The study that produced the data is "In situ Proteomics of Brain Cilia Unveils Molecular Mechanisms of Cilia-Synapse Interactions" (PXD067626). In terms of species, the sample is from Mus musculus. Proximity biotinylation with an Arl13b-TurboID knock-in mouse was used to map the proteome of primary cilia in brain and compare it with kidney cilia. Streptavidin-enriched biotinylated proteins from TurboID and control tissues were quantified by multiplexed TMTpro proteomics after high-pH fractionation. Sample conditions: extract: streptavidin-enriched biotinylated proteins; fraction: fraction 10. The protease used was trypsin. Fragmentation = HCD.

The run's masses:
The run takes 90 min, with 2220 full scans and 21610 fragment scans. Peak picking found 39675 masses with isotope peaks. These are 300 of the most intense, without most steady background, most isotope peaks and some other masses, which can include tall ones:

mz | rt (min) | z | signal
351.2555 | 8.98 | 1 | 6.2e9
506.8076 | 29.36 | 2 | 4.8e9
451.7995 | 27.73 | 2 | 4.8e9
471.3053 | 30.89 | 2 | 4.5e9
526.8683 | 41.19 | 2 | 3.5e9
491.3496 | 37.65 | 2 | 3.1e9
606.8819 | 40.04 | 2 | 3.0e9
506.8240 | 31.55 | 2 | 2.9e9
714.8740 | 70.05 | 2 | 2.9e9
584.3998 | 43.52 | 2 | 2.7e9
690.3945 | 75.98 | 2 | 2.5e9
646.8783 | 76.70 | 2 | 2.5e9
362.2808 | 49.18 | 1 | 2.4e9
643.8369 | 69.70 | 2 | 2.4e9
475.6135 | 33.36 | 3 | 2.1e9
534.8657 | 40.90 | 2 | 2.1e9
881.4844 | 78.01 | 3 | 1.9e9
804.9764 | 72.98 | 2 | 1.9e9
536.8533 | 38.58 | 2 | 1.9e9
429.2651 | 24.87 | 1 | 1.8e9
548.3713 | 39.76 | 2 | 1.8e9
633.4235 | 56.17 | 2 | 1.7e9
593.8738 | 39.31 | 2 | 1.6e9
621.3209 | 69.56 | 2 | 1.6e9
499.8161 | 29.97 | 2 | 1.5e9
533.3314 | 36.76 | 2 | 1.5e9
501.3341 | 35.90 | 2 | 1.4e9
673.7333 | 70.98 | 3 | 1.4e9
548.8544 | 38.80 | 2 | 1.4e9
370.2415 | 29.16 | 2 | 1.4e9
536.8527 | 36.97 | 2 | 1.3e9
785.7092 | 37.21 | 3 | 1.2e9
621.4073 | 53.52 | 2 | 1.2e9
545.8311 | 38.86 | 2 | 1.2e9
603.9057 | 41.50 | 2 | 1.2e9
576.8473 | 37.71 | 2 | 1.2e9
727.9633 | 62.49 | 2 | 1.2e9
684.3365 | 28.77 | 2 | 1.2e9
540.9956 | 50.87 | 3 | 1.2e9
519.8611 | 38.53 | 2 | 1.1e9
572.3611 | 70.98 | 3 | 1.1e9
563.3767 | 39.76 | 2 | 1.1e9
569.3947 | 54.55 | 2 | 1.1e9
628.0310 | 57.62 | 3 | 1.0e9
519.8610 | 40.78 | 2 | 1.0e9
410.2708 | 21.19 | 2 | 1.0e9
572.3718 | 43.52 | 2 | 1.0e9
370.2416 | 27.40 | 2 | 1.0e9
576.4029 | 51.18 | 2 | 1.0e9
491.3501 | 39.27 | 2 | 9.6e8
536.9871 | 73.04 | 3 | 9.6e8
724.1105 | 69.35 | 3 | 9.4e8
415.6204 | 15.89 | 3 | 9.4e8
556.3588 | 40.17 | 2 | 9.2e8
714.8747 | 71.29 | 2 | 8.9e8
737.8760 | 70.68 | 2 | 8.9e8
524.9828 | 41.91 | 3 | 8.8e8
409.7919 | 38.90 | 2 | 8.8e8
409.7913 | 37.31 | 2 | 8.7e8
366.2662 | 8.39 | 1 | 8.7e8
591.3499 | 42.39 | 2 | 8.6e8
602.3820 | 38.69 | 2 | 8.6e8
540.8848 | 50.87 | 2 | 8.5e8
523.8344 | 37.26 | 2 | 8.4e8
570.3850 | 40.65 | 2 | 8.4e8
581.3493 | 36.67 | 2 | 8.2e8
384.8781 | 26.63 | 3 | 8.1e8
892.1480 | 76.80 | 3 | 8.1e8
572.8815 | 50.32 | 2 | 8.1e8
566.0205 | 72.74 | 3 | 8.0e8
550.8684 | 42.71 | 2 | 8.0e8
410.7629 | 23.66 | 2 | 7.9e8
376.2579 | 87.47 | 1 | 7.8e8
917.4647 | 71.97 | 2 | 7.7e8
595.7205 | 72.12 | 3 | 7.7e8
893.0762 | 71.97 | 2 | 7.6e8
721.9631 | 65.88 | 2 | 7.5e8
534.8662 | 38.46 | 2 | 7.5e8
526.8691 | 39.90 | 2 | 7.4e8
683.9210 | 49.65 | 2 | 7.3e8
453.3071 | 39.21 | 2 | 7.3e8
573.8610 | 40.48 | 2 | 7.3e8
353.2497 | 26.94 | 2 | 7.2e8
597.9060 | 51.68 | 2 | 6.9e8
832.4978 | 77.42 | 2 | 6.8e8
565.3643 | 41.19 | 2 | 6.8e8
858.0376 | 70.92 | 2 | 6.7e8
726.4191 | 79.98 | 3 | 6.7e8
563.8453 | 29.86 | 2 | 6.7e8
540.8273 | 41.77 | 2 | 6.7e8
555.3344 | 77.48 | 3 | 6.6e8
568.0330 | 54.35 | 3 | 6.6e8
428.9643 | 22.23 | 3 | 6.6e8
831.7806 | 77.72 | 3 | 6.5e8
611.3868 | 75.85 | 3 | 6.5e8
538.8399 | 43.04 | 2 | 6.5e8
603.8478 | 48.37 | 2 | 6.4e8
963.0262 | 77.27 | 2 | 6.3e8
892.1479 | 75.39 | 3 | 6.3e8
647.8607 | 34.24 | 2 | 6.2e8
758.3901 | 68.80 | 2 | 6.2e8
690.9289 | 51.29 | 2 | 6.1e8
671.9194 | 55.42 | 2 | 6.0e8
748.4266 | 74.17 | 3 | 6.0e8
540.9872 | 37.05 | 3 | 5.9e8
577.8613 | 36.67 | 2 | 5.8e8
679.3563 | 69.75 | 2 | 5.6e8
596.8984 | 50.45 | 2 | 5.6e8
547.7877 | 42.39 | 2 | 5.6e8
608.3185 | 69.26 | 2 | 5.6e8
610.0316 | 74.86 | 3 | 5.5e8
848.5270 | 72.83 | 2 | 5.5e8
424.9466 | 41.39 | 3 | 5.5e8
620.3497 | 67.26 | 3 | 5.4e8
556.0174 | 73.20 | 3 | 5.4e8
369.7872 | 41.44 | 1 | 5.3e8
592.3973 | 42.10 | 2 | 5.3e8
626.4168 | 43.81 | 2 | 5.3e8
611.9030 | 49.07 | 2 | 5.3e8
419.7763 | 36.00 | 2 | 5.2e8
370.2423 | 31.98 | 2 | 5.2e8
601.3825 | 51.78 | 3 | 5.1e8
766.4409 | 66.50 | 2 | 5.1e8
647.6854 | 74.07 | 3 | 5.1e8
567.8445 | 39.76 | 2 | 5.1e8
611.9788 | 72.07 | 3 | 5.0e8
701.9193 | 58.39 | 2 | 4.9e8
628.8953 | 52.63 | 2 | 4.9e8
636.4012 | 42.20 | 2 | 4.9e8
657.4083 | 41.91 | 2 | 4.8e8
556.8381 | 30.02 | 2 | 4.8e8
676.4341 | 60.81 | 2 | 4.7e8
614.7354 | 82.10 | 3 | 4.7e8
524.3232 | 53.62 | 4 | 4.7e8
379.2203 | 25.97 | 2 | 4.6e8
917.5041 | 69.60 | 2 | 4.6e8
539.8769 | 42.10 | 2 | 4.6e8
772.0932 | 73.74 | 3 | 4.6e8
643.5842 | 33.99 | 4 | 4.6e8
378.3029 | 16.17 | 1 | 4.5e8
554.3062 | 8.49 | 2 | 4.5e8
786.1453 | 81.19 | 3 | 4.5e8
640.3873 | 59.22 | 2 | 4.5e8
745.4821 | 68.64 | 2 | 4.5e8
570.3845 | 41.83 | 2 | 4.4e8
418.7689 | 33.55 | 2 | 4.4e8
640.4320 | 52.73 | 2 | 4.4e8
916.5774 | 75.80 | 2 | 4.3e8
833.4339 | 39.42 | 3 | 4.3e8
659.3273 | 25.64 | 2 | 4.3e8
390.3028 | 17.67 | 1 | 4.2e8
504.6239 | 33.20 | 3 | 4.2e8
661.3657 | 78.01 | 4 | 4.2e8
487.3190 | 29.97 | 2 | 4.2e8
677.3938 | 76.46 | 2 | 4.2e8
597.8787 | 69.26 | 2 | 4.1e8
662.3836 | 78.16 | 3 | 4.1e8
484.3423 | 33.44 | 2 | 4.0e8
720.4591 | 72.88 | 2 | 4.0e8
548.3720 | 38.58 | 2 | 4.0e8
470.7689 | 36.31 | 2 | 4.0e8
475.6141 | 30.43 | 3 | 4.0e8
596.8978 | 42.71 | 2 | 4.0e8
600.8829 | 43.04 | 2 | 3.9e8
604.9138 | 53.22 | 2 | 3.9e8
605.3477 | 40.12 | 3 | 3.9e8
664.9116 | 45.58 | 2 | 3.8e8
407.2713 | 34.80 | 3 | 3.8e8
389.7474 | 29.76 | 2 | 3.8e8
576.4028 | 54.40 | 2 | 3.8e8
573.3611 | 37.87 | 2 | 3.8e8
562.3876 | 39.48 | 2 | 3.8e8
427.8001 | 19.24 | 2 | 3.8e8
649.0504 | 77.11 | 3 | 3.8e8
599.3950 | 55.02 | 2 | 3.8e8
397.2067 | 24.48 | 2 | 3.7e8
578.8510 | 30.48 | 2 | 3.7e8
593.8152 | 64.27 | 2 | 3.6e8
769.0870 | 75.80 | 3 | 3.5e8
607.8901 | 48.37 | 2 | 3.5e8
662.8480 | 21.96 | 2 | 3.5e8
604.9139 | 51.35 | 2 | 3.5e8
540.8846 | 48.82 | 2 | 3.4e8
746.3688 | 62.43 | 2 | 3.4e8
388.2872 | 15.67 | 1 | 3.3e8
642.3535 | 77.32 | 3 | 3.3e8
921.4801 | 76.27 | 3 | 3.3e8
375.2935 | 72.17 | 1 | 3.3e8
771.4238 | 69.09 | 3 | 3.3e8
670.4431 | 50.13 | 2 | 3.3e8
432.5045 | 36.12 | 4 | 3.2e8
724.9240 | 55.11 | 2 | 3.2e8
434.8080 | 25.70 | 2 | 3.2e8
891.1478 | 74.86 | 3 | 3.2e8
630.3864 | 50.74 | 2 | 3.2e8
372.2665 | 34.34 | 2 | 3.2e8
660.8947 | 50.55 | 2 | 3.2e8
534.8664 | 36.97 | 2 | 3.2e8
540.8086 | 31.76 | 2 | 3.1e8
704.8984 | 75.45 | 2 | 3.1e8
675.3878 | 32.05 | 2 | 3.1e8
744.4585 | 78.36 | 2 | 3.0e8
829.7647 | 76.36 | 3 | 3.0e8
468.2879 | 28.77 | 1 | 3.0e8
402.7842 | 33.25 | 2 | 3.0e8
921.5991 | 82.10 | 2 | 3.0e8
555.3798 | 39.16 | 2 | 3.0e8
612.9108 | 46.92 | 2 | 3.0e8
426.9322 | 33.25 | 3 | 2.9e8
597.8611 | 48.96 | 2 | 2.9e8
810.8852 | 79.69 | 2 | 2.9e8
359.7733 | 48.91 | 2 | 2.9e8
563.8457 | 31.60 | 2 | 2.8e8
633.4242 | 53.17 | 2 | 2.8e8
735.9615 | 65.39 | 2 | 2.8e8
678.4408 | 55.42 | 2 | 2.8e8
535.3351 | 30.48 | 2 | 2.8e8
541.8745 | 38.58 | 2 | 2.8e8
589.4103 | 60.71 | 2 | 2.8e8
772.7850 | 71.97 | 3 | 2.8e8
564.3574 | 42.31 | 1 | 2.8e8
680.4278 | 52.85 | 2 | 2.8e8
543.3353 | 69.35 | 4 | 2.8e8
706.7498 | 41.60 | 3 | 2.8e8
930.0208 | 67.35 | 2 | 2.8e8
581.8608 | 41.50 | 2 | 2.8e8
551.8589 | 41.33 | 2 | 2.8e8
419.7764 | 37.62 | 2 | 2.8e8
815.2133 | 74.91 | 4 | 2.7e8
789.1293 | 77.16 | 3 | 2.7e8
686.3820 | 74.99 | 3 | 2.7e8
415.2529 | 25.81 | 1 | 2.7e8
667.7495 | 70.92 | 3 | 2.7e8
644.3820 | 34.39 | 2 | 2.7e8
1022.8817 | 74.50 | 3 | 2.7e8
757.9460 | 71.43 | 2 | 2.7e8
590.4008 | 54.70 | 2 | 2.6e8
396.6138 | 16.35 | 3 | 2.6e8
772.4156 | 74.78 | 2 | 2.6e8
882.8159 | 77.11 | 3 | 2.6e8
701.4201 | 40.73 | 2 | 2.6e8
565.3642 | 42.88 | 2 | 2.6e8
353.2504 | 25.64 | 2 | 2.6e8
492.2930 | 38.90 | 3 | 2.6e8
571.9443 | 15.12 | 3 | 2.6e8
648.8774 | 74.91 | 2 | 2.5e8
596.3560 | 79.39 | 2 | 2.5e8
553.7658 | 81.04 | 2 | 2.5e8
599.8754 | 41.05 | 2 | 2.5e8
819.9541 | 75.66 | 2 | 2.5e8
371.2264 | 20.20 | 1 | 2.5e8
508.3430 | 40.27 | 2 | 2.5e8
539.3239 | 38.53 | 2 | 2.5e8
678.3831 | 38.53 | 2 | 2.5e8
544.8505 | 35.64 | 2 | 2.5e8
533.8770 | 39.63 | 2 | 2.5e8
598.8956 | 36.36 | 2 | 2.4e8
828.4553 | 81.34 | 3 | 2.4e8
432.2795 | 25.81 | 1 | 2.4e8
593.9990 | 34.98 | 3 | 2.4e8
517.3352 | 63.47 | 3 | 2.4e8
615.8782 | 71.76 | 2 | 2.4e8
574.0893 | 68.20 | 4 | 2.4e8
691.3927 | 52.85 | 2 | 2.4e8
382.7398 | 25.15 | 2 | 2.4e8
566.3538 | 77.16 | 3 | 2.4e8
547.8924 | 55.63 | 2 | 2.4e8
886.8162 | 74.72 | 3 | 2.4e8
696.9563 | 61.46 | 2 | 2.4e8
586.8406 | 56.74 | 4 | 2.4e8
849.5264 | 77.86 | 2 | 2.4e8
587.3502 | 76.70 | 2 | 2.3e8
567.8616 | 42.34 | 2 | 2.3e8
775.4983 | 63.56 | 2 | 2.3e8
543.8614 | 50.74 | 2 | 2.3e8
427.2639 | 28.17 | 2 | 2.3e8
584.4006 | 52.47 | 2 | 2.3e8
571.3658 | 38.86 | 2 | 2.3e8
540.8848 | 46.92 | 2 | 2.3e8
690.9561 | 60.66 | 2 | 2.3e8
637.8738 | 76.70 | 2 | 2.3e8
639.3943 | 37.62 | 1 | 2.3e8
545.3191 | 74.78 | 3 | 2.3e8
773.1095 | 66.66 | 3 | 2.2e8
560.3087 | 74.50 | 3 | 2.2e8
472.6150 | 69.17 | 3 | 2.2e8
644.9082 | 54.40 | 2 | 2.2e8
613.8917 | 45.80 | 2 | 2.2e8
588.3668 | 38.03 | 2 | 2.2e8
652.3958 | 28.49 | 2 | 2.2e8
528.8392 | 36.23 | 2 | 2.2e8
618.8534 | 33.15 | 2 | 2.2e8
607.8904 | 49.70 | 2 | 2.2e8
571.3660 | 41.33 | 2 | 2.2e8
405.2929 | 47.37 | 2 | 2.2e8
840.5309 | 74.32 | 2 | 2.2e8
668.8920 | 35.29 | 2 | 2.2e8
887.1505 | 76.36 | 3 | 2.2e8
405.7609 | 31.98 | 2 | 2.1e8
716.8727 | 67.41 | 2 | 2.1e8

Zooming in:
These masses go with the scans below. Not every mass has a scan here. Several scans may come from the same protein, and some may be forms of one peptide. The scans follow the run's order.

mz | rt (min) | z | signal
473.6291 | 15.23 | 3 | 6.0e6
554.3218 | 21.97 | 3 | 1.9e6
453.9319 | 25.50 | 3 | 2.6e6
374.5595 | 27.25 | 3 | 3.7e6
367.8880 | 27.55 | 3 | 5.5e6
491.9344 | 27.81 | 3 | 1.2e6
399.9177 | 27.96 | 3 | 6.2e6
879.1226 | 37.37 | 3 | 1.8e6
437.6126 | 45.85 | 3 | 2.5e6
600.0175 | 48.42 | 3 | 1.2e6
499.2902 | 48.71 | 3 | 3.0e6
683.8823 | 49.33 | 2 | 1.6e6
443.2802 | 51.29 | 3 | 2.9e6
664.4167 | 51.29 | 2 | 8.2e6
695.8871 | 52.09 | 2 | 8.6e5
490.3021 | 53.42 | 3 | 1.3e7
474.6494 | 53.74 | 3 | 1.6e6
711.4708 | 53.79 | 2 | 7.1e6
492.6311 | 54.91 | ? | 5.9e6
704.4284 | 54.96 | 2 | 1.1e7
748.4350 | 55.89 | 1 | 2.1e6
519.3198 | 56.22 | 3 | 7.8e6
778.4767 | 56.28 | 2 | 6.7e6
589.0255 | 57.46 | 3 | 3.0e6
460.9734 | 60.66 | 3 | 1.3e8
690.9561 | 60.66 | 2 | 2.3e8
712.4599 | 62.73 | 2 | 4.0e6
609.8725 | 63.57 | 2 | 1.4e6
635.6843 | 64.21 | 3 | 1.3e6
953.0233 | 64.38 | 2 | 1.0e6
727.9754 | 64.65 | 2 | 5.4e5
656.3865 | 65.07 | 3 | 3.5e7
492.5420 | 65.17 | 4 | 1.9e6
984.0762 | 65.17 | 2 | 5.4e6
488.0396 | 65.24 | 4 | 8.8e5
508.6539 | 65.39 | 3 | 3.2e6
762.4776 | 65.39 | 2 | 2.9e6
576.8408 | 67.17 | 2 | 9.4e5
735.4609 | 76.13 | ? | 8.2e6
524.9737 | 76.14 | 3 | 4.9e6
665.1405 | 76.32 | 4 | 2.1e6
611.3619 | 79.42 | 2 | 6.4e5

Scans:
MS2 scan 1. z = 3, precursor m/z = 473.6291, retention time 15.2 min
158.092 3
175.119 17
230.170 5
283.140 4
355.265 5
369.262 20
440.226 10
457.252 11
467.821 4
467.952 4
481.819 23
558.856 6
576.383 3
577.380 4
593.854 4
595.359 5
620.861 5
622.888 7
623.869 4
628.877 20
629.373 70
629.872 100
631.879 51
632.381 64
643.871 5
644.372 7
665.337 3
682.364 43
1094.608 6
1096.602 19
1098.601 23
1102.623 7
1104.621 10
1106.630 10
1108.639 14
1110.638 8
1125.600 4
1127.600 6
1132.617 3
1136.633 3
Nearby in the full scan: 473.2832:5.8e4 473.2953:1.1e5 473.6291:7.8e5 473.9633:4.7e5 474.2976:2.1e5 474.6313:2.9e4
Peaks accounted for:
158.092: y1-NH3
175.119: y1
283.140: int. QPG
369.262: b1²⁺
440.226: y4-NH3
457.252: y4
467.952: p-NH3³⁺
481.819: b3²⁺
558.856: b5²⁺
622.888: b6²⁺
665.337: y6-NH3
682.364: y6
Matches: {"[+304.2071]-K[+304.2071]PQPGQR": "high, 95%"}

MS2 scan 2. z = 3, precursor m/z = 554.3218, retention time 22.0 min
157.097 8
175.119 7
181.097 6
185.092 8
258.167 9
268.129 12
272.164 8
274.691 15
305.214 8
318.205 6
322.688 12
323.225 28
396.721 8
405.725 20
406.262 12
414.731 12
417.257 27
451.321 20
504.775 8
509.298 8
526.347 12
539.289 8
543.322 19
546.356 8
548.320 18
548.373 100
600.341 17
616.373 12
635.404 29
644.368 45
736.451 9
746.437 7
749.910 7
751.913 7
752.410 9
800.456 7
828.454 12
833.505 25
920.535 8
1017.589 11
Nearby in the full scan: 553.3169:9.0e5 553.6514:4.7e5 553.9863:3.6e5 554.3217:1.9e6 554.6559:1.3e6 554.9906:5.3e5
Peaks accounted for:
157.097: int. PS-CO
185.092: int. PS
272.164: b2²⁺
274.691: y2²⁺
305.214: intact tag
318.205: y3²⁺
322.688: b3²⁺
405.725: b5-H2O²⁺
406.262: b1
414.731: b5²⁺
417.257: y5²⁺
451.321: y1
504.775: b7-H2O²⁺
509.298: y7²⁺
543.322: b2
548.320: p-H2O³⁺
548.373: y2
616.373: a3
635.404: y3
644.368: b3
736.451: y4
800.456: a5
828.454: b5
833.505: y5
920.535: y6
1017.589: y7
Matches: {"[+304.2071]-THTPSPTSPK[+304.2071]": "very high, 99%"}

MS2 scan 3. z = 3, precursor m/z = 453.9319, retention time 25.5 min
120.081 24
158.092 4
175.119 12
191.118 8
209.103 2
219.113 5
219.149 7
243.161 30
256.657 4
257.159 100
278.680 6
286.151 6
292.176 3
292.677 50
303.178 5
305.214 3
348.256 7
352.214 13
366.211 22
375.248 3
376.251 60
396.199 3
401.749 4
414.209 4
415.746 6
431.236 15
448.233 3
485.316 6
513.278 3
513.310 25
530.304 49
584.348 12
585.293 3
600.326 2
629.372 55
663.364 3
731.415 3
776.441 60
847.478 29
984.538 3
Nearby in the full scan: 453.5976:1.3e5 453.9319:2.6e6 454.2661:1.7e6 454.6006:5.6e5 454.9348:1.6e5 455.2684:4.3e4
Peaks accounted for:
120.081: immonium F
158.092: y1-NH3
175.119: y1
191.118: int. AF-CO
209.103: int. HA
219.113: int. AF
257.159: b2²⁺
286.151: y2-NH3
292.677: b3²⁺
303.178: y2
305.214: intact tag
348.256: a1
366.211: b4²⁺
376.251: b1
414.209: y3-NH3
415.746: b5²⁺
431.236: y3
485.316: a2
513.278: y4-NH3
513.310: b2
530.304: y4
584.348: b3
629.372: y5
731.415: b4
776.441: y6
847.478: y7
984.538: y8
Matches: {"[+304.2071]-AHAFVVQQR": "very high, 99%"}

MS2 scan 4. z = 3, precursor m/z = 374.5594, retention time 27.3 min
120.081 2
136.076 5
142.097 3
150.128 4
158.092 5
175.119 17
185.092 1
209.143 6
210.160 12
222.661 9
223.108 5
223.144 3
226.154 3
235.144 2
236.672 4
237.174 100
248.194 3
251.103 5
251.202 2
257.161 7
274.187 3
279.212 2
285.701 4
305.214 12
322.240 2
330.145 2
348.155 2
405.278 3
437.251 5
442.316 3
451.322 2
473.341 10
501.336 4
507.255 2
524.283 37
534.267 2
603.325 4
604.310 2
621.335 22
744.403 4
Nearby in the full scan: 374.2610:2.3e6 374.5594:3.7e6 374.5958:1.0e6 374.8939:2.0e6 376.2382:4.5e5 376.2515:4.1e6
Peaks accounted for:
136.076: immonium Y
158.092: y1-NH3
175.119: y1
257.161: y2-NH3
274.187: y2
305.214: intact tag
330.145: int. SPY-H2O
348.155: int. SPY
437.251: y3
473.341: a2
501.336: b2
603.325: y5-H2O
604.310: y5-NH3
621.335: y5
Matches: {"[+304.2071]-VPSPYVR": "low, 60%", "[+304.2071]-VPPSYVR": "very low, 35%"}
These differ by one swap of neighbours.

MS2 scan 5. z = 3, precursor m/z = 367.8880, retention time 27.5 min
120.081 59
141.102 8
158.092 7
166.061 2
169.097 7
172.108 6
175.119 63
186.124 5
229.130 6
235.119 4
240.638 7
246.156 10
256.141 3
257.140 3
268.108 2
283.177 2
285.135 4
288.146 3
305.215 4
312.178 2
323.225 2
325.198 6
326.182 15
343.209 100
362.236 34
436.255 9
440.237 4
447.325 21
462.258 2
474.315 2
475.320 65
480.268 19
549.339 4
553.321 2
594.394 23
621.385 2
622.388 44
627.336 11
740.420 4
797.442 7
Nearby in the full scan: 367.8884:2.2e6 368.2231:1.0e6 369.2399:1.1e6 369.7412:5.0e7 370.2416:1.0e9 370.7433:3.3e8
Peaks accounted for:
120.081: immonium F
141.102: int. PA-CO
158.092: y1-NH3
169.097: int. PA
172.108: y3²⁺
175.119: y1
229.130: y2-NH3
235.119: int. HP
240.638: y4²⁺
246.156: y2
257.140: int. FH-CO
285.135: int. FH
305.215: intact tag
325.198: y3-H2O
326.182: y3-NH3
343.209: y3
362.236: b1
447.325: a2
462.258: y4-H2O
475.320: b2
480.268: y4
594.394: a3
622.388: b3
627.336: y5
740.420: y6
Matches: {"[+304.2071]-GLFHPAR": "very high, 99%"}

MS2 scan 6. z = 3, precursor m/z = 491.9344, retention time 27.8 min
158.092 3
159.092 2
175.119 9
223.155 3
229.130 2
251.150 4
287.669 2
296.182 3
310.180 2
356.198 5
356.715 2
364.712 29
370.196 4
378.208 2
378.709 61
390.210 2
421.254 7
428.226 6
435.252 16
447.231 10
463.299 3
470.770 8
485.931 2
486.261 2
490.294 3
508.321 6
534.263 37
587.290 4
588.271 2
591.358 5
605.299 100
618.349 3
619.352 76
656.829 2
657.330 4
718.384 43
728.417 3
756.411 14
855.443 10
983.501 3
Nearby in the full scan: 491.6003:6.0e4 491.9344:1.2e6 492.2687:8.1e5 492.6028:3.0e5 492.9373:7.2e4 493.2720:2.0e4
Peaks accounted for:
158.092: y1-NH3
159.092: immonium W
175.119: y1
223.155: int. HL-CO
229.130: y2-NH3
251.150: int. HL
370.196: b3-NH3²⁺
378.709: b3²⁺
390.210: y4
428.226: y9²⁺
435.252: b4²⁺
447.231: y5
463.299: a1
470.770: b5²⁺
485.931: p-H2O³⁺
486.261: p-NH3³⁺
534.263: y6
587.290: y7-H2O
588.271: y7-NH3
591.358: a2
605.299: y7
619.352: b2
718.384: y8
728.417: a3
756.411: b3
855.443: y9
983.501: y10
Matches: {"[+304.2071]-WQHLASGGSAR": "very high, 99%"}

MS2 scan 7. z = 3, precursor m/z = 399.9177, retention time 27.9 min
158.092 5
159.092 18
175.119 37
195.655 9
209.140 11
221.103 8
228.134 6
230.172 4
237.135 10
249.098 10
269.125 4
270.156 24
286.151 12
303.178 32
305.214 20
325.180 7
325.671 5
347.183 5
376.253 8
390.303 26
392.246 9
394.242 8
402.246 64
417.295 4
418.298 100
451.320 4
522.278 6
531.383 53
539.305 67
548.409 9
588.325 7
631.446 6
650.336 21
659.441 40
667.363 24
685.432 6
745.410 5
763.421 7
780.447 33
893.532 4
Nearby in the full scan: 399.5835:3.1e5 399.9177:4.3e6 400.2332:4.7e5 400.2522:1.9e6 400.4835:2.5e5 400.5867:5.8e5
Peaks accounted for:
158.092: y1-NH3
175.119: y1
209.140: int. HV-CO
228.134: int. VQ
237.135: int. HV
270.156: y4²⁺
286.151: y2-NH3
303.178: y2
305.214: intact tag
325.671: y5-NH3²⁺
390.303: a1
394.242: p-NH3³⁺
402.246: y3
418.298: b1
522.278: y4-NH3
531.383: b2
539.305: y4
631.446: a3
650.336: y5-NH3
659.441: b3
667.363: y5
763.421: y6-NH3
780.447: y6
Matches: {"[+304.2071]-ILQHVQR": "very high, 99%"}

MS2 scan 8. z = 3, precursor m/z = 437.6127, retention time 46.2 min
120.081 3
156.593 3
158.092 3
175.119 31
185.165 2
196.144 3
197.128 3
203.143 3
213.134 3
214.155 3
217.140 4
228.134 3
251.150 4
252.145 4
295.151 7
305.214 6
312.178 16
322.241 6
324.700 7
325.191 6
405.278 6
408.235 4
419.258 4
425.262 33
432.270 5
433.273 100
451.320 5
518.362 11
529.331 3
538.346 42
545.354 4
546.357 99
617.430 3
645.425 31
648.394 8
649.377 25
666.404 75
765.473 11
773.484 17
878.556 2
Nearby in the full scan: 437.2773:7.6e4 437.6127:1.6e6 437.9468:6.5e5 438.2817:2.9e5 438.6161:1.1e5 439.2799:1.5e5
Peaks accounted for:
156.593: y2²⁺
158.092: y1-NH3
175.119: y1
213.134: y3²⁺
228.134: int. VQ
251.150: int. LH
295.151: y2-NH3
305.214: intact tag
312.178: y2
325.191: y5-NH3²⁺
405.278: a1
408.235: y3-NH3
425.262: y3
433.273: b1
518.362: a2
529.331: b2-NH3
538.346: y4
546.357: b2
617.430: a3
645.425: b3
649.377: y5-NH3
666.404: y5
765.473: y6
773.484: b4
878.556: y7
Matches: {"[+304.2071]-QLVQILHR": "very high, 99%"}

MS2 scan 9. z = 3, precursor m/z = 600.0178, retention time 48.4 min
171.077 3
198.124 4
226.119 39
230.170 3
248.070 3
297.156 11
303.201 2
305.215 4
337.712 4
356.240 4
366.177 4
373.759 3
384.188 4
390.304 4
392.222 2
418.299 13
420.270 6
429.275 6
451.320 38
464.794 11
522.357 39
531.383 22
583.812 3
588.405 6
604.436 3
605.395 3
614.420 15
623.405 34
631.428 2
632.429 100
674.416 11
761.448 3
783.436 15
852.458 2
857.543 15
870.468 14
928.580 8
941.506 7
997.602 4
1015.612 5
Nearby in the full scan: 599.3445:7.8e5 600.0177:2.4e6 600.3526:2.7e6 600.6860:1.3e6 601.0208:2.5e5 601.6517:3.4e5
Peaks accounted for:
198.124: int. PQ-CO
226.119: int. PQ
248.070: int. SC[+57.0215]
297.156: int. PQA
303.201: y3-H2O²⁺
305.215: intact tag
384.188: int. PQAS
390.304: a1
392.222: y4²⁺
418.299: b1
451.320: y1
522.357: y2
531.383: b2
583.812: y8²⁺
604.436: a3
605.395: y3-H2O
614.420: b3-H2O
623.405: y3
632.429: b3
783.436: y4
852.458: y5-H2O
857.543: b5
870.468: y5
928.580: b6
941.506: y6
997.602: b7-H2O
1015.612: b7
Matches: {"[+304.2071]-LLTPQASC[+57.0215]TAK[+304.2071]": "very high, 99%"}

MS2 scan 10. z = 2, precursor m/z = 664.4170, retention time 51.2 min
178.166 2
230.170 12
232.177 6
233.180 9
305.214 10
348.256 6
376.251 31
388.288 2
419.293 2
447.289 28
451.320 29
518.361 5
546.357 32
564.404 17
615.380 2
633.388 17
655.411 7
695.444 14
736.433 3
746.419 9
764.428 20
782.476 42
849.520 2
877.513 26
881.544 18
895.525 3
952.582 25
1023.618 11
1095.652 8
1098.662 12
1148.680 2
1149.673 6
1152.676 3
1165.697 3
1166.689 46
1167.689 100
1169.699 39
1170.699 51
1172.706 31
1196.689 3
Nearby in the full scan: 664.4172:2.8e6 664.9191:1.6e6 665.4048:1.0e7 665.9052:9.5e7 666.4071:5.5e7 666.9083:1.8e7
Peaks accounted for:
305.214: intact tag
348.256: a1
376.251: b1
419.293: a2
447.289: b2
451.320: y1
518.361: a3
546.357: b3
564.404: y2
615.380: b4-H2O
633.388: b4
655.411: p-H2O²⁺
695.444: y3
736.433: a5
746.419: b5-H2O
764.428: b5
782.476: y4
849.520: a6
877.513: b6
881.544: y5
952.582: y6
Matches: {"[+304.2071]-AAVSMLK[+304.2071]": "very high, 99%"}

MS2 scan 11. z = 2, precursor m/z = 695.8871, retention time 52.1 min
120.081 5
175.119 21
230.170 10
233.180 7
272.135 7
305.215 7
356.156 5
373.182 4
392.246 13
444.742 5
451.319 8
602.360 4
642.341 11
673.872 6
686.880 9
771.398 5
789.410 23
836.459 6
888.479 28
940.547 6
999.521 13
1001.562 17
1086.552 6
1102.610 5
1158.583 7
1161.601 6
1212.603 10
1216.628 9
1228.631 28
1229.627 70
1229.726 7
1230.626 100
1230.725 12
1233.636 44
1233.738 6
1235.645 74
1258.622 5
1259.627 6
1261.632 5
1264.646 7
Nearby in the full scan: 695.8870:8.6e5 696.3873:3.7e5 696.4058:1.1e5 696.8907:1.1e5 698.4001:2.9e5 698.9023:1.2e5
Peaks accounted for:
120.081: immonium F
175.119: y1
272.135: y2-NH3
305.215: intact tag
373.182: y3-NH3
392.246: b1
602.360: y5
642.341: b3
686.880: p-H2O²⁺
771.398: b4-H2O
789.410: b4
836.459: y7
888.479: b5
999.521: y8
1001.562: b6
1102.610: b7
Matches: {"[+304.2071]-SYSFVLTNR": "very high, 99%"}

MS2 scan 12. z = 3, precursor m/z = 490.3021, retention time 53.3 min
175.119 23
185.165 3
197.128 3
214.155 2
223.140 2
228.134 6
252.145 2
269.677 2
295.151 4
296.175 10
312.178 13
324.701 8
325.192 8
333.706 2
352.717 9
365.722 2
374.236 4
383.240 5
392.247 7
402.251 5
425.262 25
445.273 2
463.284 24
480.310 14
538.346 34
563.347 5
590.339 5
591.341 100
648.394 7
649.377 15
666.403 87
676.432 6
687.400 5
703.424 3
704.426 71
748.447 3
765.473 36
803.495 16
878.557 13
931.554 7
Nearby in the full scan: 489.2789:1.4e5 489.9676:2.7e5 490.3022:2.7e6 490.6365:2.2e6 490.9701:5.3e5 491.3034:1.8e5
Compared with scan 8, this peptide measures about 158.07 Da heavier. The peaks in common include that scan's y1, y2, y3, y4, y5, y6 and y7. Shifted by that mass: that scan's b1 to 591.341 (b3 here), b2 to 704.426 (b4 here), b3 to 803.495 (b5 here), b4 to 931.554 (b6 here).
Peaks accounted for:
175.119: y1
228.134: int. VQ
269.677: y4²⁺
295.151: y2-NH3
312.178: y2
325.192: y5-NH3²⁺
333.706: y5²⁺
383.240: y6²⁺
392.247: b1
425.262: y3
445.273: b2-H2O
463.284: b2
538.346: y4
563.347: a3
591.341: b3
649.377: y5-NH3
666.403: y5
676.432: a4
687.400: b4-NH3
704.426: b4
748.447: y6-NH3
765.473: y6
803.495: b5
878.557: y7
931.554: b6
Matches: {"[+304.2071]-SAQLVQILHR": "very high, 99%"}

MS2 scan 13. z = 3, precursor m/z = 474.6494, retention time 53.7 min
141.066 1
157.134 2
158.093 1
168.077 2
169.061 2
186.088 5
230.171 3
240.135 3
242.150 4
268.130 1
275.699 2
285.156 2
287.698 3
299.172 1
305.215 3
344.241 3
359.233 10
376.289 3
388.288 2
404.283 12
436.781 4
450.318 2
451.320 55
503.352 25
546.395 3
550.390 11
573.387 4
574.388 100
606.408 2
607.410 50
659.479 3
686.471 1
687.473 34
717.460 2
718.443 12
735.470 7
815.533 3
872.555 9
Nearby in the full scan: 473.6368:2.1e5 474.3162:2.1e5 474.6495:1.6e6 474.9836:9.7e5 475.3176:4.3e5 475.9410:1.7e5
Peaks accounted for:
158.093: int. QG-CO
186.088: int. QG
242.150: int. IQ
275.699: y2²⁺
285.156: int. QGV
299.172: int. IQG
305.215: intact tag
376.289: a1
404.283: b1
451.320: y1
503.352: b2
546.395: a3
550.390: y2
574.388: b3
607.410: y3
659.479: a4
687.473: b4
717.460: y4-H2O
718.443: y4-NH3
735.470: y4
815.533: b5
872.555: b6
Matches: {"[+304.2071]-VVAIQGVK[+304.2071]": "very high, 99%"}

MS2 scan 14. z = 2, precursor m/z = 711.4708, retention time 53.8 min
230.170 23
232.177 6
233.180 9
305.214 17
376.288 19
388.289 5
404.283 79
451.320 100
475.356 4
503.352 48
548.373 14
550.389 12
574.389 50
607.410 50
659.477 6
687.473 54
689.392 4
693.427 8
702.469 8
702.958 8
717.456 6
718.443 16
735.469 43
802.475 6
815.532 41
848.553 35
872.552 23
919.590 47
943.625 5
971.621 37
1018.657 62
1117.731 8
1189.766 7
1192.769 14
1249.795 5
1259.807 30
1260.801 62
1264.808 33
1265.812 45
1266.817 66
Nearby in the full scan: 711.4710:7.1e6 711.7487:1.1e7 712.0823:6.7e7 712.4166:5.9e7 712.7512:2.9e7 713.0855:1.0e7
Same neutral mass as scan 13, in a different charge state and at about the same time. The peaks in common include that scan's b3, b4, b5, b6, y1, y2, y3 and y4.
Peaks accounted for:
305.214: intact tag
376.288: a1
404.283: b1
451.320: y1
475.356: a2
503.352: b2
550.389: y2
574.389: b3
607.410: y3
659.477: a4
687.473: b4
702.469: p-H2O²⁺
702.958: p-NH3²⁺
717.456: y4-H2O
718.443: y4-NH3
735.469: y4
815.532: b5
848.553: y5
872.552: b6
919.590: y6
943.625: a7
971.621: b7
1018.657: y7
Matches: {"[+304.2071]-VVAIQGVK[+304.2071]": "very high, 99%"}

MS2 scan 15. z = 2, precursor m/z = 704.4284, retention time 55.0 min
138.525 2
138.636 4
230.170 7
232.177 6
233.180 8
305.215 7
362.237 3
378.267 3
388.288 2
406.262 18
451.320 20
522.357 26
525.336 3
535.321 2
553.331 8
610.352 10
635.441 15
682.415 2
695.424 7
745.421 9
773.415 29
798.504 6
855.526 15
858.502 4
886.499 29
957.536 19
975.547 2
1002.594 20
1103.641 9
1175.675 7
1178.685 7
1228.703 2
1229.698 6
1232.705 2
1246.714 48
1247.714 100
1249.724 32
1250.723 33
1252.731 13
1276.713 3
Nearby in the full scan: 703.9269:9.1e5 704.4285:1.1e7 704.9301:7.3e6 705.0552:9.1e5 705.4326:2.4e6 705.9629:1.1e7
Peaks accounted for:
305.215: intact tag
378.267: a1
406.262: b1
451.320: y1
522.357: y2
525.336: a2
535.321: b2-H2O
553.331: b2
610.352: b3
635.441: y3
695.424: p-H2O²⁺
745.421: a4
773.415: b4
798.504: y4
855.526: y5
858.502: a5
886.499: b5
957.536: b6
1002.594: y6
Matches: {"[+304.2071]-TFGYIAK[+304.2071]": "very high, 99%"}

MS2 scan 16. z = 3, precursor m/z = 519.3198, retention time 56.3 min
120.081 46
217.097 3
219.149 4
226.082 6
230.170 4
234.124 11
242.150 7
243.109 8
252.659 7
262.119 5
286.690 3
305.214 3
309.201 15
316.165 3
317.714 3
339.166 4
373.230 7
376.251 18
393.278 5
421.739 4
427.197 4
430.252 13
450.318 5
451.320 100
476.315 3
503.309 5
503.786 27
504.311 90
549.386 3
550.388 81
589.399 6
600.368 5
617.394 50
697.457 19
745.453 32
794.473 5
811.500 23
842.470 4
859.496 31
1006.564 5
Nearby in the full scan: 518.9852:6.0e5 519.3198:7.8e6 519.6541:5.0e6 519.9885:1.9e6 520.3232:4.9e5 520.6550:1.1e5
Peaks accounted for:
120.081: immonium F
234.124: int. NF-CO
242.150: int. QL
243.109: int. QN
262.119: int. NF
305.214: intact tag
376.251: b1
451.320: y1
476.315: a2
504.311: b2
550.388: y2
589.399: a3
600.368: b3-NH3
617.394: b3
697.457: y3
745.453: b4
794.473: y4-NH3
811.500: y4
842.470: b5-NH3
859.496: b5
1006.564: b6
Matches: {"[+304.2071]-AQLQNFVK[+304.2071]": "very high, 99%"}

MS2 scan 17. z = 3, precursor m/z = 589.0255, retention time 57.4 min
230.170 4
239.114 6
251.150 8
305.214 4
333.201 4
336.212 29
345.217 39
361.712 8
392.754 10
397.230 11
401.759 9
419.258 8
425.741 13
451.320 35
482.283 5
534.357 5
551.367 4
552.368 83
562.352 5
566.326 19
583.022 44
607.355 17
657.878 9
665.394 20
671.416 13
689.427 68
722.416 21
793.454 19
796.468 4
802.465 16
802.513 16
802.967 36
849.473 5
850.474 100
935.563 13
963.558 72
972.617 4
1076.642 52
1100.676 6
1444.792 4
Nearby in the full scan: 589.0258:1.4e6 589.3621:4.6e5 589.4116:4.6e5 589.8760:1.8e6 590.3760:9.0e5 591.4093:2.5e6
Peaks accounted for:
239.114: int. HT
251.150: int. IH
305.214: intact tag
336.212: y3-H2O²⁺
345.217: y3²⁺
392.754: y4-H2O²⁺
401.759: y4²⁺
419.258: b1
451.320: y1
534.357: y2-H2O
552.368: y2
566.326: b2
583.022: p-H2O³⁺
607.355: b9²⁺
657.878: b10²⁺
665.394: b3
671.416: y3-H2O
689.427: y3
722.416: b4
793.454: b5
802.513: y4
850.474: b6
935.563: a7
963.558: b7
972.617: y6
1076.642: b8
1100.676: y8
Matches: {"[+304.2071]-NFVGAGIIHTK[+304.2071]": "very high, 99%"}

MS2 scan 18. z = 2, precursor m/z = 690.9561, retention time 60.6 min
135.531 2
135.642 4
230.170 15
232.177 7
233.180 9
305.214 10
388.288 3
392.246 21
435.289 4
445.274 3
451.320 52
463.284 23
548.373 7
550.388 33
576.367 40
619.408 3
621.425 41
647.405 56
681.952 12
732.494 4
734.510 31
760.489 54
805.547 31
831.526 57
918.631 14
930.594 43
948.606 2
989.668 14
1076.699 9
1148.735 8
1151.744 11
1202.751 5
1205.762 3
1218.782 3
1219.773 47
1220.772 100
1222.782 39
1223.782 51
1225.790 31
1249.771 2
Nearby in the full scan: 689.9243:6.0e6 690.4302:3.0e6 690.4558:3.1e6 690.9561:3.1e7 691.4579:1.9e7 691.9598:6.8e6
Peaks accounted for:
305.214: intact tag
392.246: b1
435.289: a2
445.274: b2-H2O
451.320: y1
463.284: b2
548.373: a3
550.388: y2
576.367: b3
619.408: a4
621.425: y3
647.405: b4
681.952: p-H2O²⁺
732.494: a5
734.510: y4
760.489: b5
805.547: y5
831.526: b6
918.631: y6
930.594: b7
989.668: y7
Matches: {"[+304.2071]-SALALAVK[+304.2071]": "very high, 99%"}

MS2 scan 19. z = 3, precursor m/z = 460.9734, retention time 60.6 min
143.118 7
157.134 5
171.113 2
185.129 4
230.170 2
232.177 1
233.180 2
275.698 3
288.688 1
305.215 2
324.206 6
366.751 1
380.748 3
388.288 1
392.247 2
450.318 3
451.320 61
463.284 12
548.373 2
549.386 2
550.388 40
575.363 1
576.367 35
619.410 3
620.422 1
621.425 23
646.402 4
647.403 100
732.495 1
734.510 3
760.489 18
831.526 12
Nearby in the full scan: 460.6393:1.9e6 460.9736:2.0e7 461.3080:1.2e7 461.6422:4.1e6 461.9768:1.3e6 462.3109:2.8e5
The same neutral mass as scan 18, in a different charge state and at about the same time. The peaks in common include that scan's b3, b4, b5, b6, y1, y2, y3 and y4.
Peaks accounted for:
143.118: int. AV-CO
157.134: int. AL-CO
171.113: int. AV
185.129: int. AL
275.698: y2²⁺
305.215: intact tag
392.247: b1
451.320: y1
463.284: b2
548.373: a3
550.388: y2
576.367: b3
619.410: a4
621.425: y3
647.403: b4
732.495: a5
734.510: y4
760.489: b5
831.526: b6
Matches: {"[+304.2071]-SALALAVK[+304.2071]": "very high, 99%"}

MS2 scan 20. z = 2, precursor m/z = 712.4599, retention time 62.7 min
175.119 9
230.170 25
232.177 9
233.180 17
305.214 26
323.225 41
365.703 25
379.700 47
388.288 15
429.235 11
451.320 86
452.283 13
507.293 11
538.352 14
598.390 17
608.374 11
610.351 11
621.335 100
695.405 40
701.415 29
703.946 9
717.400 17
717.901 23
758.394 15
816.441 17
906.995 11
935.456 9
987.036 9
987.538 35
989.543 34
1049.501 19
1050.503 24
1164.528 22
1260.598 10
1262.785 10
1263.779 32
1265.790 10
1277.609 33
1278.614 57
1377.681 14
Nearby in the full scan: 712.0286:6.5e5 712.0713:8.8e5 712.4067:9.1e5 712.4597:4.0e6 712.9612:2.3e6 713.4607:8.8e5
Peaks accounted for: no ion series assigned
Matches: no peptide assigned

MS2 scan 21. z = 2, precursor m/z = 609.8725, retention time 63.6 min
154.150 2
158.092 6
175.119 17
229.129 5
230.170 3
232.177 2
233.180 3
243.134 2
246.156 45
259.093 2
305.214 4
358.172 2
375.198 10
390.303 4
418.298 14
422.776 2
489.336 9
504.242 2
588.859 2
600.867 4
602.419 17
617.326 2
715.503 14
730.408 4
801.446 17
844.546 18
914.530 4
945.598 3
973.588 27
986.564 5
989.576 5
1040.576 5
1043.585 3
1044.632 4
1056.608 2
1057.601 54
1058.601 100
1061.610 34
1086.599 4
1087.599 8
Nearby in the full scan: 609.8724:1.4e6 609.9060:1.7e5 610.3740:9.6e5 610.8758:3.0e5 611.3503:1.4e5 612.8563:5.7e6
Peaks accounted for:
158.092: y1-NH3
175.119: y1
229.129: y2-NH3
243.134: int. LE
246.156: y2
259.093: int. EE
305.214: intact tag
358.172: y3-NH3
375.198: y3
390.303: a1
418.298: b1
489.336: b2
504.242: y4
600.867: p-H2O²⁺
602.419: b3
617.326: y5
715.503: b4
730.408: y6
801.446: y7
844.546: b5
945.598: a6
973.588: b6
1044.632: b7
Matches: {"[+304.2071]-IALLEEAR": "high, 95%"}

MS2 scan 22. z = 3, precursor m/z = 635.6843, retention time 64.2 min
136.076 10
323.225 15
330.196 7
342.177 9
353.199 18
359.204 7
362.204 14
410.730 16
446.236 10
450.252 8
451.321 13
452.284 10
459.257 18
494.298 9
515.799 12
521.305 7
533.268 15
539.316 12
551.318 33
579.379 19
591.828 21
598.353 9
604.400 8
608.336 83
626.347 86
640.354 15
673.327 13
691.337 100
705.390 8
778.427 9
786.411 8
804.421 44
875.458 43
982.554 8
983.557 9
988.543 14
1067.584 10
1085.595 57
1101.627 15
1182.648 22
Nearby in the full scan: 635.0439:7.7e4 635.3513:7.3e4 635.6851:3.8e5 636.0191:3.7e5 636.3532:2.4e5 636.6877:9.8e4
Peaks accounted for:
342.177: y3-NH3
359.204: y3
446.236: y4
452.284: b1
521.305: b2-H2O
533.268: y5
539.316: b2
591.828: y12²⁺
598.353: a3
608.336: b3-H2O
626.347: b3
640.354: y13²⁺
673.327: y7-H2O
691.337: y7
705.390: b4-H2O
786.411: y8-H2O
804.421: y8
875.458: y9
988.543: y10
1067.584: y11-H2O
1085.595: y11
1101.627: b8
1182.648: y12
Matches: {"[+304.2071]-FSSPPPLAIGTSSPSR": "very high, 99%"}

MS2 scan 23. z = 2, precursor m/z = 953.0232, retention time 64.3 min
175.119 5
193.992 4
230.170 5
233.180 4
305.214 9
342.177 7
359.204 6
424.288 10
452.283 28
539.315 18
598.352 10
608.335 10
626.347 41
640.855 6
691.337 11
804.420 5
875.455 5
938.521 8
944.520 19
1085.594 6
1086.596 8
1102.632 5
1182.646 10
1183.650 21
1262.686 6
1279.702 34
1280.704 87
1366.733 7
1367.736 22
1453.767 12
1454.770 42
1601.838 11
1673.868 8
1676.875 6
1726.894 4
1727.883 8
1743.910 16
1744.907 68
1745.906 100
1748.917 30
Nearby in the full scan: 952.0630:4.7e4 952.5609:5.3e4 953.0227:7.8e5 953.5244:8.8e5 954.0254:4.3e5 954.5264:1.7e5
The same neutral mass as scan 22, in a different charge state and at about the same time. The peaks in common include scan 22's b2, b3, y3, y7, y8, y9, y11 and y12.
Peaks accounted for:
175.119: y1
305.214: intact tag
342.177: y3-NH3
359.204: y3
424.288: a1
452.283: b1
539.315: b2
598.352: a3
608.335: b3-H2O
626.347: b3
691.337: y7
804.420: y8
875.455: y9
1085.594: y11
1086.596: y11+i
1182.646: y12
1279.702: y13
1366.733: y14
1453.767: y15
Matches: {"[+304.2071]-FSSPPPLAIGTSSPSR": "very high, 99%"}

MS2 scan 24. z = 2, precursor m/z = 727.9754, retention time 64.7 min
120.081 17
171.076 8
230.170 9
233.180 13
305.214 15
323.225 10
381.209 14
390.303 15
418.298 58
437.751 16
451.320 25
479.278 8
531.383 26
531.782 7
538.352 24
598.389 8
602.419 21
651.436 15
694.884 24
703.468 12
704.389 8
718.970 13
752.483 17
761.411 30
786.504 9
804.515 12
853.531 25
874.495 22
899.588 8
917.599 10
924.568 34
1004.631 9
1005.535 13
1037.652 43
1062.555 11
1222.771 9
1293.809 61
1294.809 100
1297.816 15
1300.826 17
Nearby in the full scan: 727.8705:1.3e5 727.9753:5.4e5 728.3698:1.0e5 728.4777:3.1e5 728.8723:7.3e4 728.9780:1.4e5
Peaks accounted for:
305.214: intact tag
390.303: a1
418.298: b1
451.320: y1
531.383: b2
538.352: y2
602.419: b3
651.436: y3
703.468: b4
718.970: p-H2O²⁺
752.483: y4
786.504: b5-H2O
804.515: b5
853.531: y5
899.588: b6-H2O
917.599: b6
924.568: y6
1004.631: b7
1037.652: y7
Matches: {"[+304.2071]-IIATTLSK[+304.2071]": "very high, 99%"}

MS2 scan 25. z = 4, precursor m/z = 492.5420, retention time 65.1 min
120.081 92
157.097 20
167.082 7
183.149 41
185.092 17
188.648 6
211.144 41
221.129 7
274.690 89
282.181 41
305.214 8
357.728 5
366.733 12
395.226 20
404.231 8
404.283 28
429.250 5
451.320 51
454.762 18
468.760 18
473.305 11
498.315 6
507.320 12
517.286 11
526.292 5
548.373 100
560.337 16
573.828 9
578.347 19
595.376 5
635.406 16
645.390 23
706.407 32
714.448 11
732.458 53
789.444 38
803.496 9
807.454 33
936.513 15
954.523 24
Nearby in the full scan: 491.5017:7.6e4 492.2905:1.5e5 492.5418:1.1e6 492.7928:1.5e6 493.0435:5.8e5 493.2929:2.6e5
Peaks accounted for:
120.081: immonium F
157.097: int. PS-CO
167.082: int. PS-H2O
183.149: int. PL-CO
185.092: int. PS
211.144: int. PL
274.690: y2²⁺
282.181: int. PLA
305.214: intact tag
357.728: y4-H2O²⁺
366.733: y4²⁺
404.283: b1
429.250: int. FPLA
451.320: y1
473.305: b2-H2O
498.315: y7-H2O²⁺
507.320: y7²⁺
548.373: y2
560.337: b3-H2O
578.347: b3
635.406: y3
706.407: b4
714.448: y4-H2O
732.458: y4
789.444: b5-H2O
803.496: y5
807.454: b5
936.513: b6-H2O
954.523: b6
Matches: {"[+304.2071]-VSSQTFPLAPSPK[+304.2071]": "very high, 99%"}

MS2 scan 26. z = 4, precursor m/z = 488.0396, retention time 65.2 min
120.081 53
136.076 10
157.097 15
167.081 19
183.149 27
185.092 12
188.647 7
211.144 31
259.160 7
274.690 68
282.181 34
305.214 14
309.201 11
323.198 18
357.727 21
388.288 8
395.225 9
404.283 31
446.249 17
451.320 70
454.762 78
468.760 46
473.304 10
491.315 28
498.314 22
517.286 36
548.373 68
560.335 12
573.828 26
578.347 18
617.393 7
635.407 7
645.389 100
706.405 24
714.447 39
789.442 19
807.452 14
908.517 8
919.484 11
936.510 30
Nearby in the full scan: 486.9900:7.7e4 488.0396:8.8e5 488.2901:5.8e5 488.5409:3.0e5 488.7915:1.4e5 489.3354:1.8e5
Peaks accounted for: no ion series assigned
Matches: unknown

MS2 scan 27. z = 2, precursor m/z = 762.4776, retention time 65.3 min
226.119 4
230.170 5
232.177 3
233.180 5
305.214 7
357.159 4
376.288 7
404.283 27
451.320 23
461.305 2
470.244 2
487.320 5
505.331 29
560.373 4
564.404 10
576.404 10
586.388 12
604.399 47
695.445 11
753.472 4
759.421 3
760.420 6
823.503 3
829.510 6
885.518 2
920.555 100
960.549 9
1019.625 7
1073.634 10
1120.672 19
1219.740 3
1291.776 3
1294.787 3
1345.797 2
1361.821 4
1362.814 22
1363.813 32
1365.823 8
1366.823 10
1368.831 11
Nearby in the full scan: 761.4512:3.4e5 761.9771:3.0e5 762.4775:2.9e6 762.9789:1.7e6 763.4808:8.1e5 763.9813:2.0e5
Peaks accounted for:
226.119: int. PQ
305.214: intact tag
357.159: int. PQM
376.288: a1
404.283: b1
451.320: y1
470.244: int. PQMI
487.320: b2-H2O
505.331: b2
564.404: y2
576.404: a3
586.388: b3-H2O
604.399: b3
695.445: y3
753.472: p-H2O²⁺
823.503: y4
829.510: b5
920.555: y5
960.549: b6
1019.625: y6
1073.634: b7
1120.672: y7
Matches: {"[+304.2071]-VTVPQMIK[+304.2071]": "very high, 99%"}

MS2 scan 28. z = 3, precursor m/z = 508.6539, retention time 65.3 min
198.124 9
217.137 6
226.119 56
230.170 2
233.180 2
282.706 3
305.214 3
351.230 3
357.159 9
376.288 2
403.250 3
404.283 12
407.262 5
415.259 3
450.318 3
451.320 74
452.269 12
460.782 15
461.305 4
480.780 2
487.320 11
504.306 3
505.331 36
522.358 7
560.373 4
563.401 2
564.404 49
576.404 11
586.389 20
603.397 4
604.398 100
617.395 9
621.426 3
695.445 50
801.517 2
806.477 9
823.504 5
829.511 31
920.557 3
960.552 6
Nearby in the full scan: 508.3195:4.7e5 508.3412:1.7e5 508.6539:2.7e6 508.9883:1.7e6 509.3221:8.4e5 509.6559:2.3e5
The same neutral mass as scan 27, at another charge and at about the same time. Shared peaks include that scan's b3, b5, b6, y1, y2, y3, y4 and y5.
Peaks accounted for:
198.124: int. PQ-CO
226.119: int. PQ
282.706: y2²⁺
305.214: intact tag
357.159: int. PQM
376.288: a1
404.283: b1
451.320: y1
452.269: y5-NH3²⁺
460.782: y5²⁺
487.320: b2-H2O
505.331: b2
564.404: y2
576.404: a3
586.389: b3-H2O
604.398: b3
695.445: y3
801.517: a5
806.477: y4-NH3
823.504: y4
829.511: b5
920.557: y5
960.552: b6
Matches: {"[+304.2071]-VTVPQMIK[+304.2071]": "very high, 99%"}

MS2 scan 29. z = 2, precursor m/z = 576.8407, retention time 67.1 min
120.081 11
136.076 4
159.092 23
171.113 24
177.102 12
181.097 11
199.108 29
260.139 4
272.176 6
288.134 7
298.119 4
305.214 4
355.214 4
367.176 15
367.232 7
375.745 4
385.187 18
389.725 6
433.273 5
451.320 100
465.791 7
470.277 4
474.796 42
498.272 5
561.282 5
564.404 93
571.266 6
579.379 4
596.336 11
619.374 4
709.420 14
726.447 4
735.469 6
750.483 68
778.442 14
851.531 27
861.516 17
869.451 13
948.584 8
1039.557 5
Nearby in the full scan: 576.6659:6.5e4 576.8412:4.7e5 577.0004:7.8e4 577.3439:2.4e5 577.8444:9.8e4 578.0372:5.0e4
Peaks accounted for:
120.081: immonium F
159.092: immonium W
171.113: int. PT-CO
177.102: a2
181.097: int. PT-H2O
199.108: int. PT
260.139: int. TW-CO
288.134: int. TW
305.214: intact tag
385.187: b4-H2O
451.320: y1
465.791: y5-H2O²⁺
474.796: y5²⁺
498.272: int. PTWL
564.404: y2
571.266: b5-H2O
750.483: y3
851.531: y4
948.584: y5
Matches: {"GFPTWLK[+304.2071]": "very high, 99%"}

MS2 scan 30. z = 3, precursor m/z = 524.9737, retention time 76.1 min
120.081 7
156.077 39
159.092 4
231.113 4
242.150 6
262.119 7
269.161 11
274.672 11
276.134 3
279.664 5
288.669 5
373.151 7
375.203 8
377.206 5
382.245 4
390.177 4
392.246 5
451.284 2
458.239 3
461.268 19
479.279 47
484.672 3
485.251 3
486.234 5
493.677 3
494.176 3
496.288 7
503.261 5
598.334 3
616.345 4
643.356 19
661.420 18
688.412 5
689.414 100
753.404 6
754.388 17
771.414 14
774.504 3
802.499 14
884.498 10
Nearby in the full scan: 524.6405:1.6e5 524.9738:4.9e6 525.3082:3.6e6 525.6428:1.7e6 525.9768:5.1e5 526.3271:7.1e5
Peaks accounted for:
120.081: immonium F
156.077: y1
242.150: int. IQ
262.119: int. FN
269.161: y2
276.134: int. QF
375.203: int. FNL
382.245: y3
390.177: int. QFN
392.246: b1
451.284: a2
461.268: b2-H2O
479.279: b2
496.288: y4
503.261: int. IQFN
643.356: y5
661.420: a4
689.414: b4
754.388: y6-NH3
771.414: y6
774.504: a5
802.499: b5
884.498: y7
Matches: {"[+304.2071]-SSPLIQFNLLH": "very high, 99%"}

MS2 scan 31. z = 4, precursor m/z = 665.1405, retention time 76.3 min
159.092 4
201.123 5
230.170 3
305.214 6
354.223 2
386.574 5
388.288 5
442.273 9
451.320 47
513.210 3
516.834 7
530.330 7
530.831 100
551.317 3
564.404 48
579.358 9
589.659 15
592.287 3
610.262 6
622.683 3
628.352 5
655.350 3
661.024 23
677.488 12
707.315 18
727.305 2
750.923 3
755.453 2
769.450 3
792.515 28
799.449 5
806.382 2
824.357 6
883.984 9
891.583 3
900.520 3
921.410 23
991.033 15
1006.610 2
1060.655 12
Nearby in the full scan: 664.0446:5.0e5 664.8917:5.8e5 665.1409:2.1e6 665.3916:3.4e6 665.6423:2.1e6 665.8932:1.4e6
Peaks accounted for:
159.092: immonium W
305.214: intact tag
354.223: b3³⁺
386.574: b4³⁺
442.273: b1
451.320: y1
513.210: int. PWND
530.831: b3²⁺
551.317: b8³⁺
564.404: y2
579.358: b4²⁺
589.659: b9³⁺
592.287: int. PPPWN
610.262: int. PPWND
622.683: b10³⁺
628.352: b2
661.024: b11³⁺
677.488: y3
707.315: int. PPPWND
727.305: int. PWNDVD
750.923: y10²⁺
769.450: b7²⁺
792.515: y4
799.449: y11²⁺
883.984: b9²⁺
891.583: y5
991.033: b11²⁺
1006.610: y6
1060.655: b3
Matches: {"[+304.2071]-HWK[+304.2071]PPPWNDVDILK[+304.2071]": "very high, 99%"}

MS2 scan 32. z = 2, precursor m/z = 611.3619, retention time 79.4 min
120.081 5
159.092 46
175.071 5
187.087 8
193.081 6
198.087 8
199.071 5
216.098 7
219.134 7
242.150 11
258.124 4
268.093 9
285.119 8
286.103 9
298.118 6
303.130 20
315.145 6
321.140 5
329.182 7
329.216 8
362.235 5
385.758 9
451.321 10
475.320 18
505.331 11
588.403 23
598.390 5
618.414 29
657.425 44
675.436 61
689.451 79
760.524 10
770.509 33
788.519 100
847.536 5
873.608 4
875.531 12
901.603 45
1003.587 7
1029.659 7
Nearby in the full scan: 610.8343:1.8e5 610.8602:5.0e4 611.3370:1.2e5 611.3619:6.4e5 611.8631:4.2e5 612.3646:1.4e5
Peaks accounted for:
159.092: immonium W
219.134: y2
329.182: y3-H2O
505.331: b2
618.414: b3
689.451: b4
847.536: a5
875.531: b5
1003.587: b6
Matches: {"[+304.2071]-SLLAWQSL": "high, 95%"}

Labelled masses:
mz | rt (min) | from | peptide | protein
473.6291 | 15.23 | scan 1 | [+304.2071]-K[+304.2071]PQPGQR | Acap2
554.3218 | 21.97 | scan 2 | [+304.2071]-THTPSPTSPK[+304.2071] | Cap2
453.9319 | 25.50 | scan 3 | [+304.2071]-AHAFVVQQR | Plec
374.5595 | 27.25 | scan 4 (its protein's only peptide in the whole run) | [+304.2071]-VPSPYVR (uncertain) | Auts2, if the peptide is right (rests on one peptide)
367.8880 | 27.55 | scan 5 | [+304.2071]-GLFHPAR | Sf3b1
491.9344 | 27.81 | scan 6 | [+304.2071]-WQHLASGGSAR | Cyp4f15
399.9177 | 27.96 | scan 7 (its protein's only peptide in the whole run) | [+304.2071]-ILQHVQR | Renbp (rests on one peptide)
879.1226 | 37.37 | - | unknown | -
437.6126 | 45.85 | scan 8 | [+304.2071]-QLVQILHR | Rap1gds1
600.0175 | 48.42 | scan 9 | [+304.2071]-LLTPQASC[+57.0215]TAK[+304.2071] | Rap1gds1
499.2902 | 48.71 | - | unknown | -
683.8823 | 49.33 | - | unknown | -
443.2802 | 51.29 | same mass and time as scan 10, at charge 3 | [+304.2071]-AAVSMLK[+304.2071] | Psma4
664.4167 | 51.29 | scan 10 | [+304.2071]-AAVSMLK[+304.2071] | Psma4
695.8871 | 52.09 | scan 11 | [+304.2071]-SYSFVLTNR | Ptprd
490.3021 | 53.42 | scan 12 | [+304.2071]-SAQLVQILHR | Rap1gds1
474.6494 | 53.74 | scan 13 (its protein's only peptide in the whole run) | [+304.2071]-VVAIQGVK[+304.2071] | Fgf14 (or a close relative) (rests on one peptide)
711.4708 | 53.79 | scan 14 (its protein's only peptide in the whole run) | [+304.2071]-VVAIQGVK[+304.2071] | Fgf14 (or a close relative) (rests on one peptide)
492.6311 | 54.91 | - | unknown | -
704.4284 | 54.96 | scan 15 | [+304.2071]-TFGYIAK[+304.2071] | Sf3b1
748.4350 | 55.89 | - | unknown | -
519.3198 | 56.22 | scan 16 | [+304.2071]-AQLQNFVK[+304.2071] | Acap2
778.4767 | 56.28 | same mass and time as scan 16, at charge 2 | [+304.2071]-AQLQNFVK[+304.2071] | Acap2
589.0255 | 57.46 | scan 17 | [+304.2071]-NFVGAGIIHTK[+304.2071] | Ap2a2
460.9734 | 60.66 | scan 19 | [+304.2071]-SALALAVK[+304.2071] | Psma4
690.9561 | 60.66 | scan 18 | [+304.2071]-SALALAVK[+304.2071] | Psma4
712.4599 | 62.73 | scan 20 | unknown | -
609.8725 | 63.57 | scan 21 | [+304.2071]-IALLEEAR | Ezr (or a close relative)
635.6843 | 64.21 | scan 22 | [+304.2071]-FSSPPPLAIGTSSPSR | Rasgrf1
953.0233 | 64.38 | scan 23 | [+304.2071]-FSSPPPLAIGTSSPSR | Rasgrf1
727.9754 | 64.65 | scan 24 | [+304.2071]-IIATTLSK[+304.2071] | Map3k5
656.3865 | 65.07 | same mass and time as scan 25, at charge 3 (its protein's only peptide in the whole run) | [+304.2071]-VSSQTFPLAPSPK[+304.2071] | Mtatp8 (rests on one peptide)
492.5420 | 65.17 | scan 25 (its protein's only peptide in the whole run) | [+304.2071]-VSSQTFPLAPSPK[+304.2071] | Mtatp8 (rests on one peptide)
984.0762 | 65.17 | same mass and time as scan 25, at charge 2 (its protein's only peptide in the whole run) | [+304.2071]-VSSQTFPLAPSPK[+304.2071] | Mtatp8 (rests on one peptide)
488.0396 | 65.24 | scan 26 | unknown | -
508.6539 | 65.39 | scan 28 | [+304.2071]-VTVPQMIK[+304.2071] | Rasgrf1
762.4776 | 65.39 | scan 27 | [+304.2071]-VTVPQMIK[+304.2071] | Rasgrf1
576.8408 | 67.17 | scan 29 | GFPTWLK[+304.2071] | Ezr
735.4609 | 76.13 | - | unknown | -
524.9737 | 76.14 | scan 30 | [+304.2071]-SSPLIQFNLLH | Ap2a2
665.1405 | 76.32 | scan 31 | [+304.2071]-HWK[+304.2071]PPPWNDVDILK[+304.2071] | Ndufs2
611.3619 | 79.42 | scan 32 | [+304.2071]-SLLAWQSL | Plec

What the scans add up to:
- Scans 1 and 16: 2 peptides of Arf-GAP with coiled-coil, ANK repeat and PH domain-containing protein 2 (Acap2, Q6ZQK5). These scans cover residues 107-114 and 490-496 of its 770 residues.
- Scans 3 and 32: 2 peptides of Plectin (Plec, Q9QXS1). These scans cover residues 1037-1044 and 2198-2206 of its 4691 residues.
- Scans 5 and 15: 2 peptides of Splicing factor 3B subunit 1 (Sf3b1, Q99NB9). These scans cover residues 1080-1086 and 1253-1259 of its 1304 residues.
- Scans 8, 9 and 12: 3 peptides of Rap1 GTPase-GDP dissociation stimulator 1 (Rap1gds1, E9Q912). These scans cover residues 57-67 and 531-540 of its 607 residues.
- Scans 10, 18 and 19: 2 peptides of Proteasome subunit alpha type-4 (Psma4, Q9R1P0). These scans cover residues 170-176 and 188-195 of its 261 residues.
- Scans 17 and 30: 2 peptides of AP-2 complex subunit alpha-2 (Ap2a2, P17427). These scans cover residues 516-526 and 886-896 of its 938 residues.
- Scans 21 and 29: 2 peptides of Ezrin (Ezr, P26040). These scans cover residues 54-60 and 428-435 of its 586 residues. 1 of the peptides could also come from a close relative.
- Scans 22, 23, 27 and 28: 2 peptides of Ras-specific guanine nucleotide-releasing factor 1 (Rasgrf1, P27671). These scans cover residues 606-613 and 725-740 of its 1262 residues.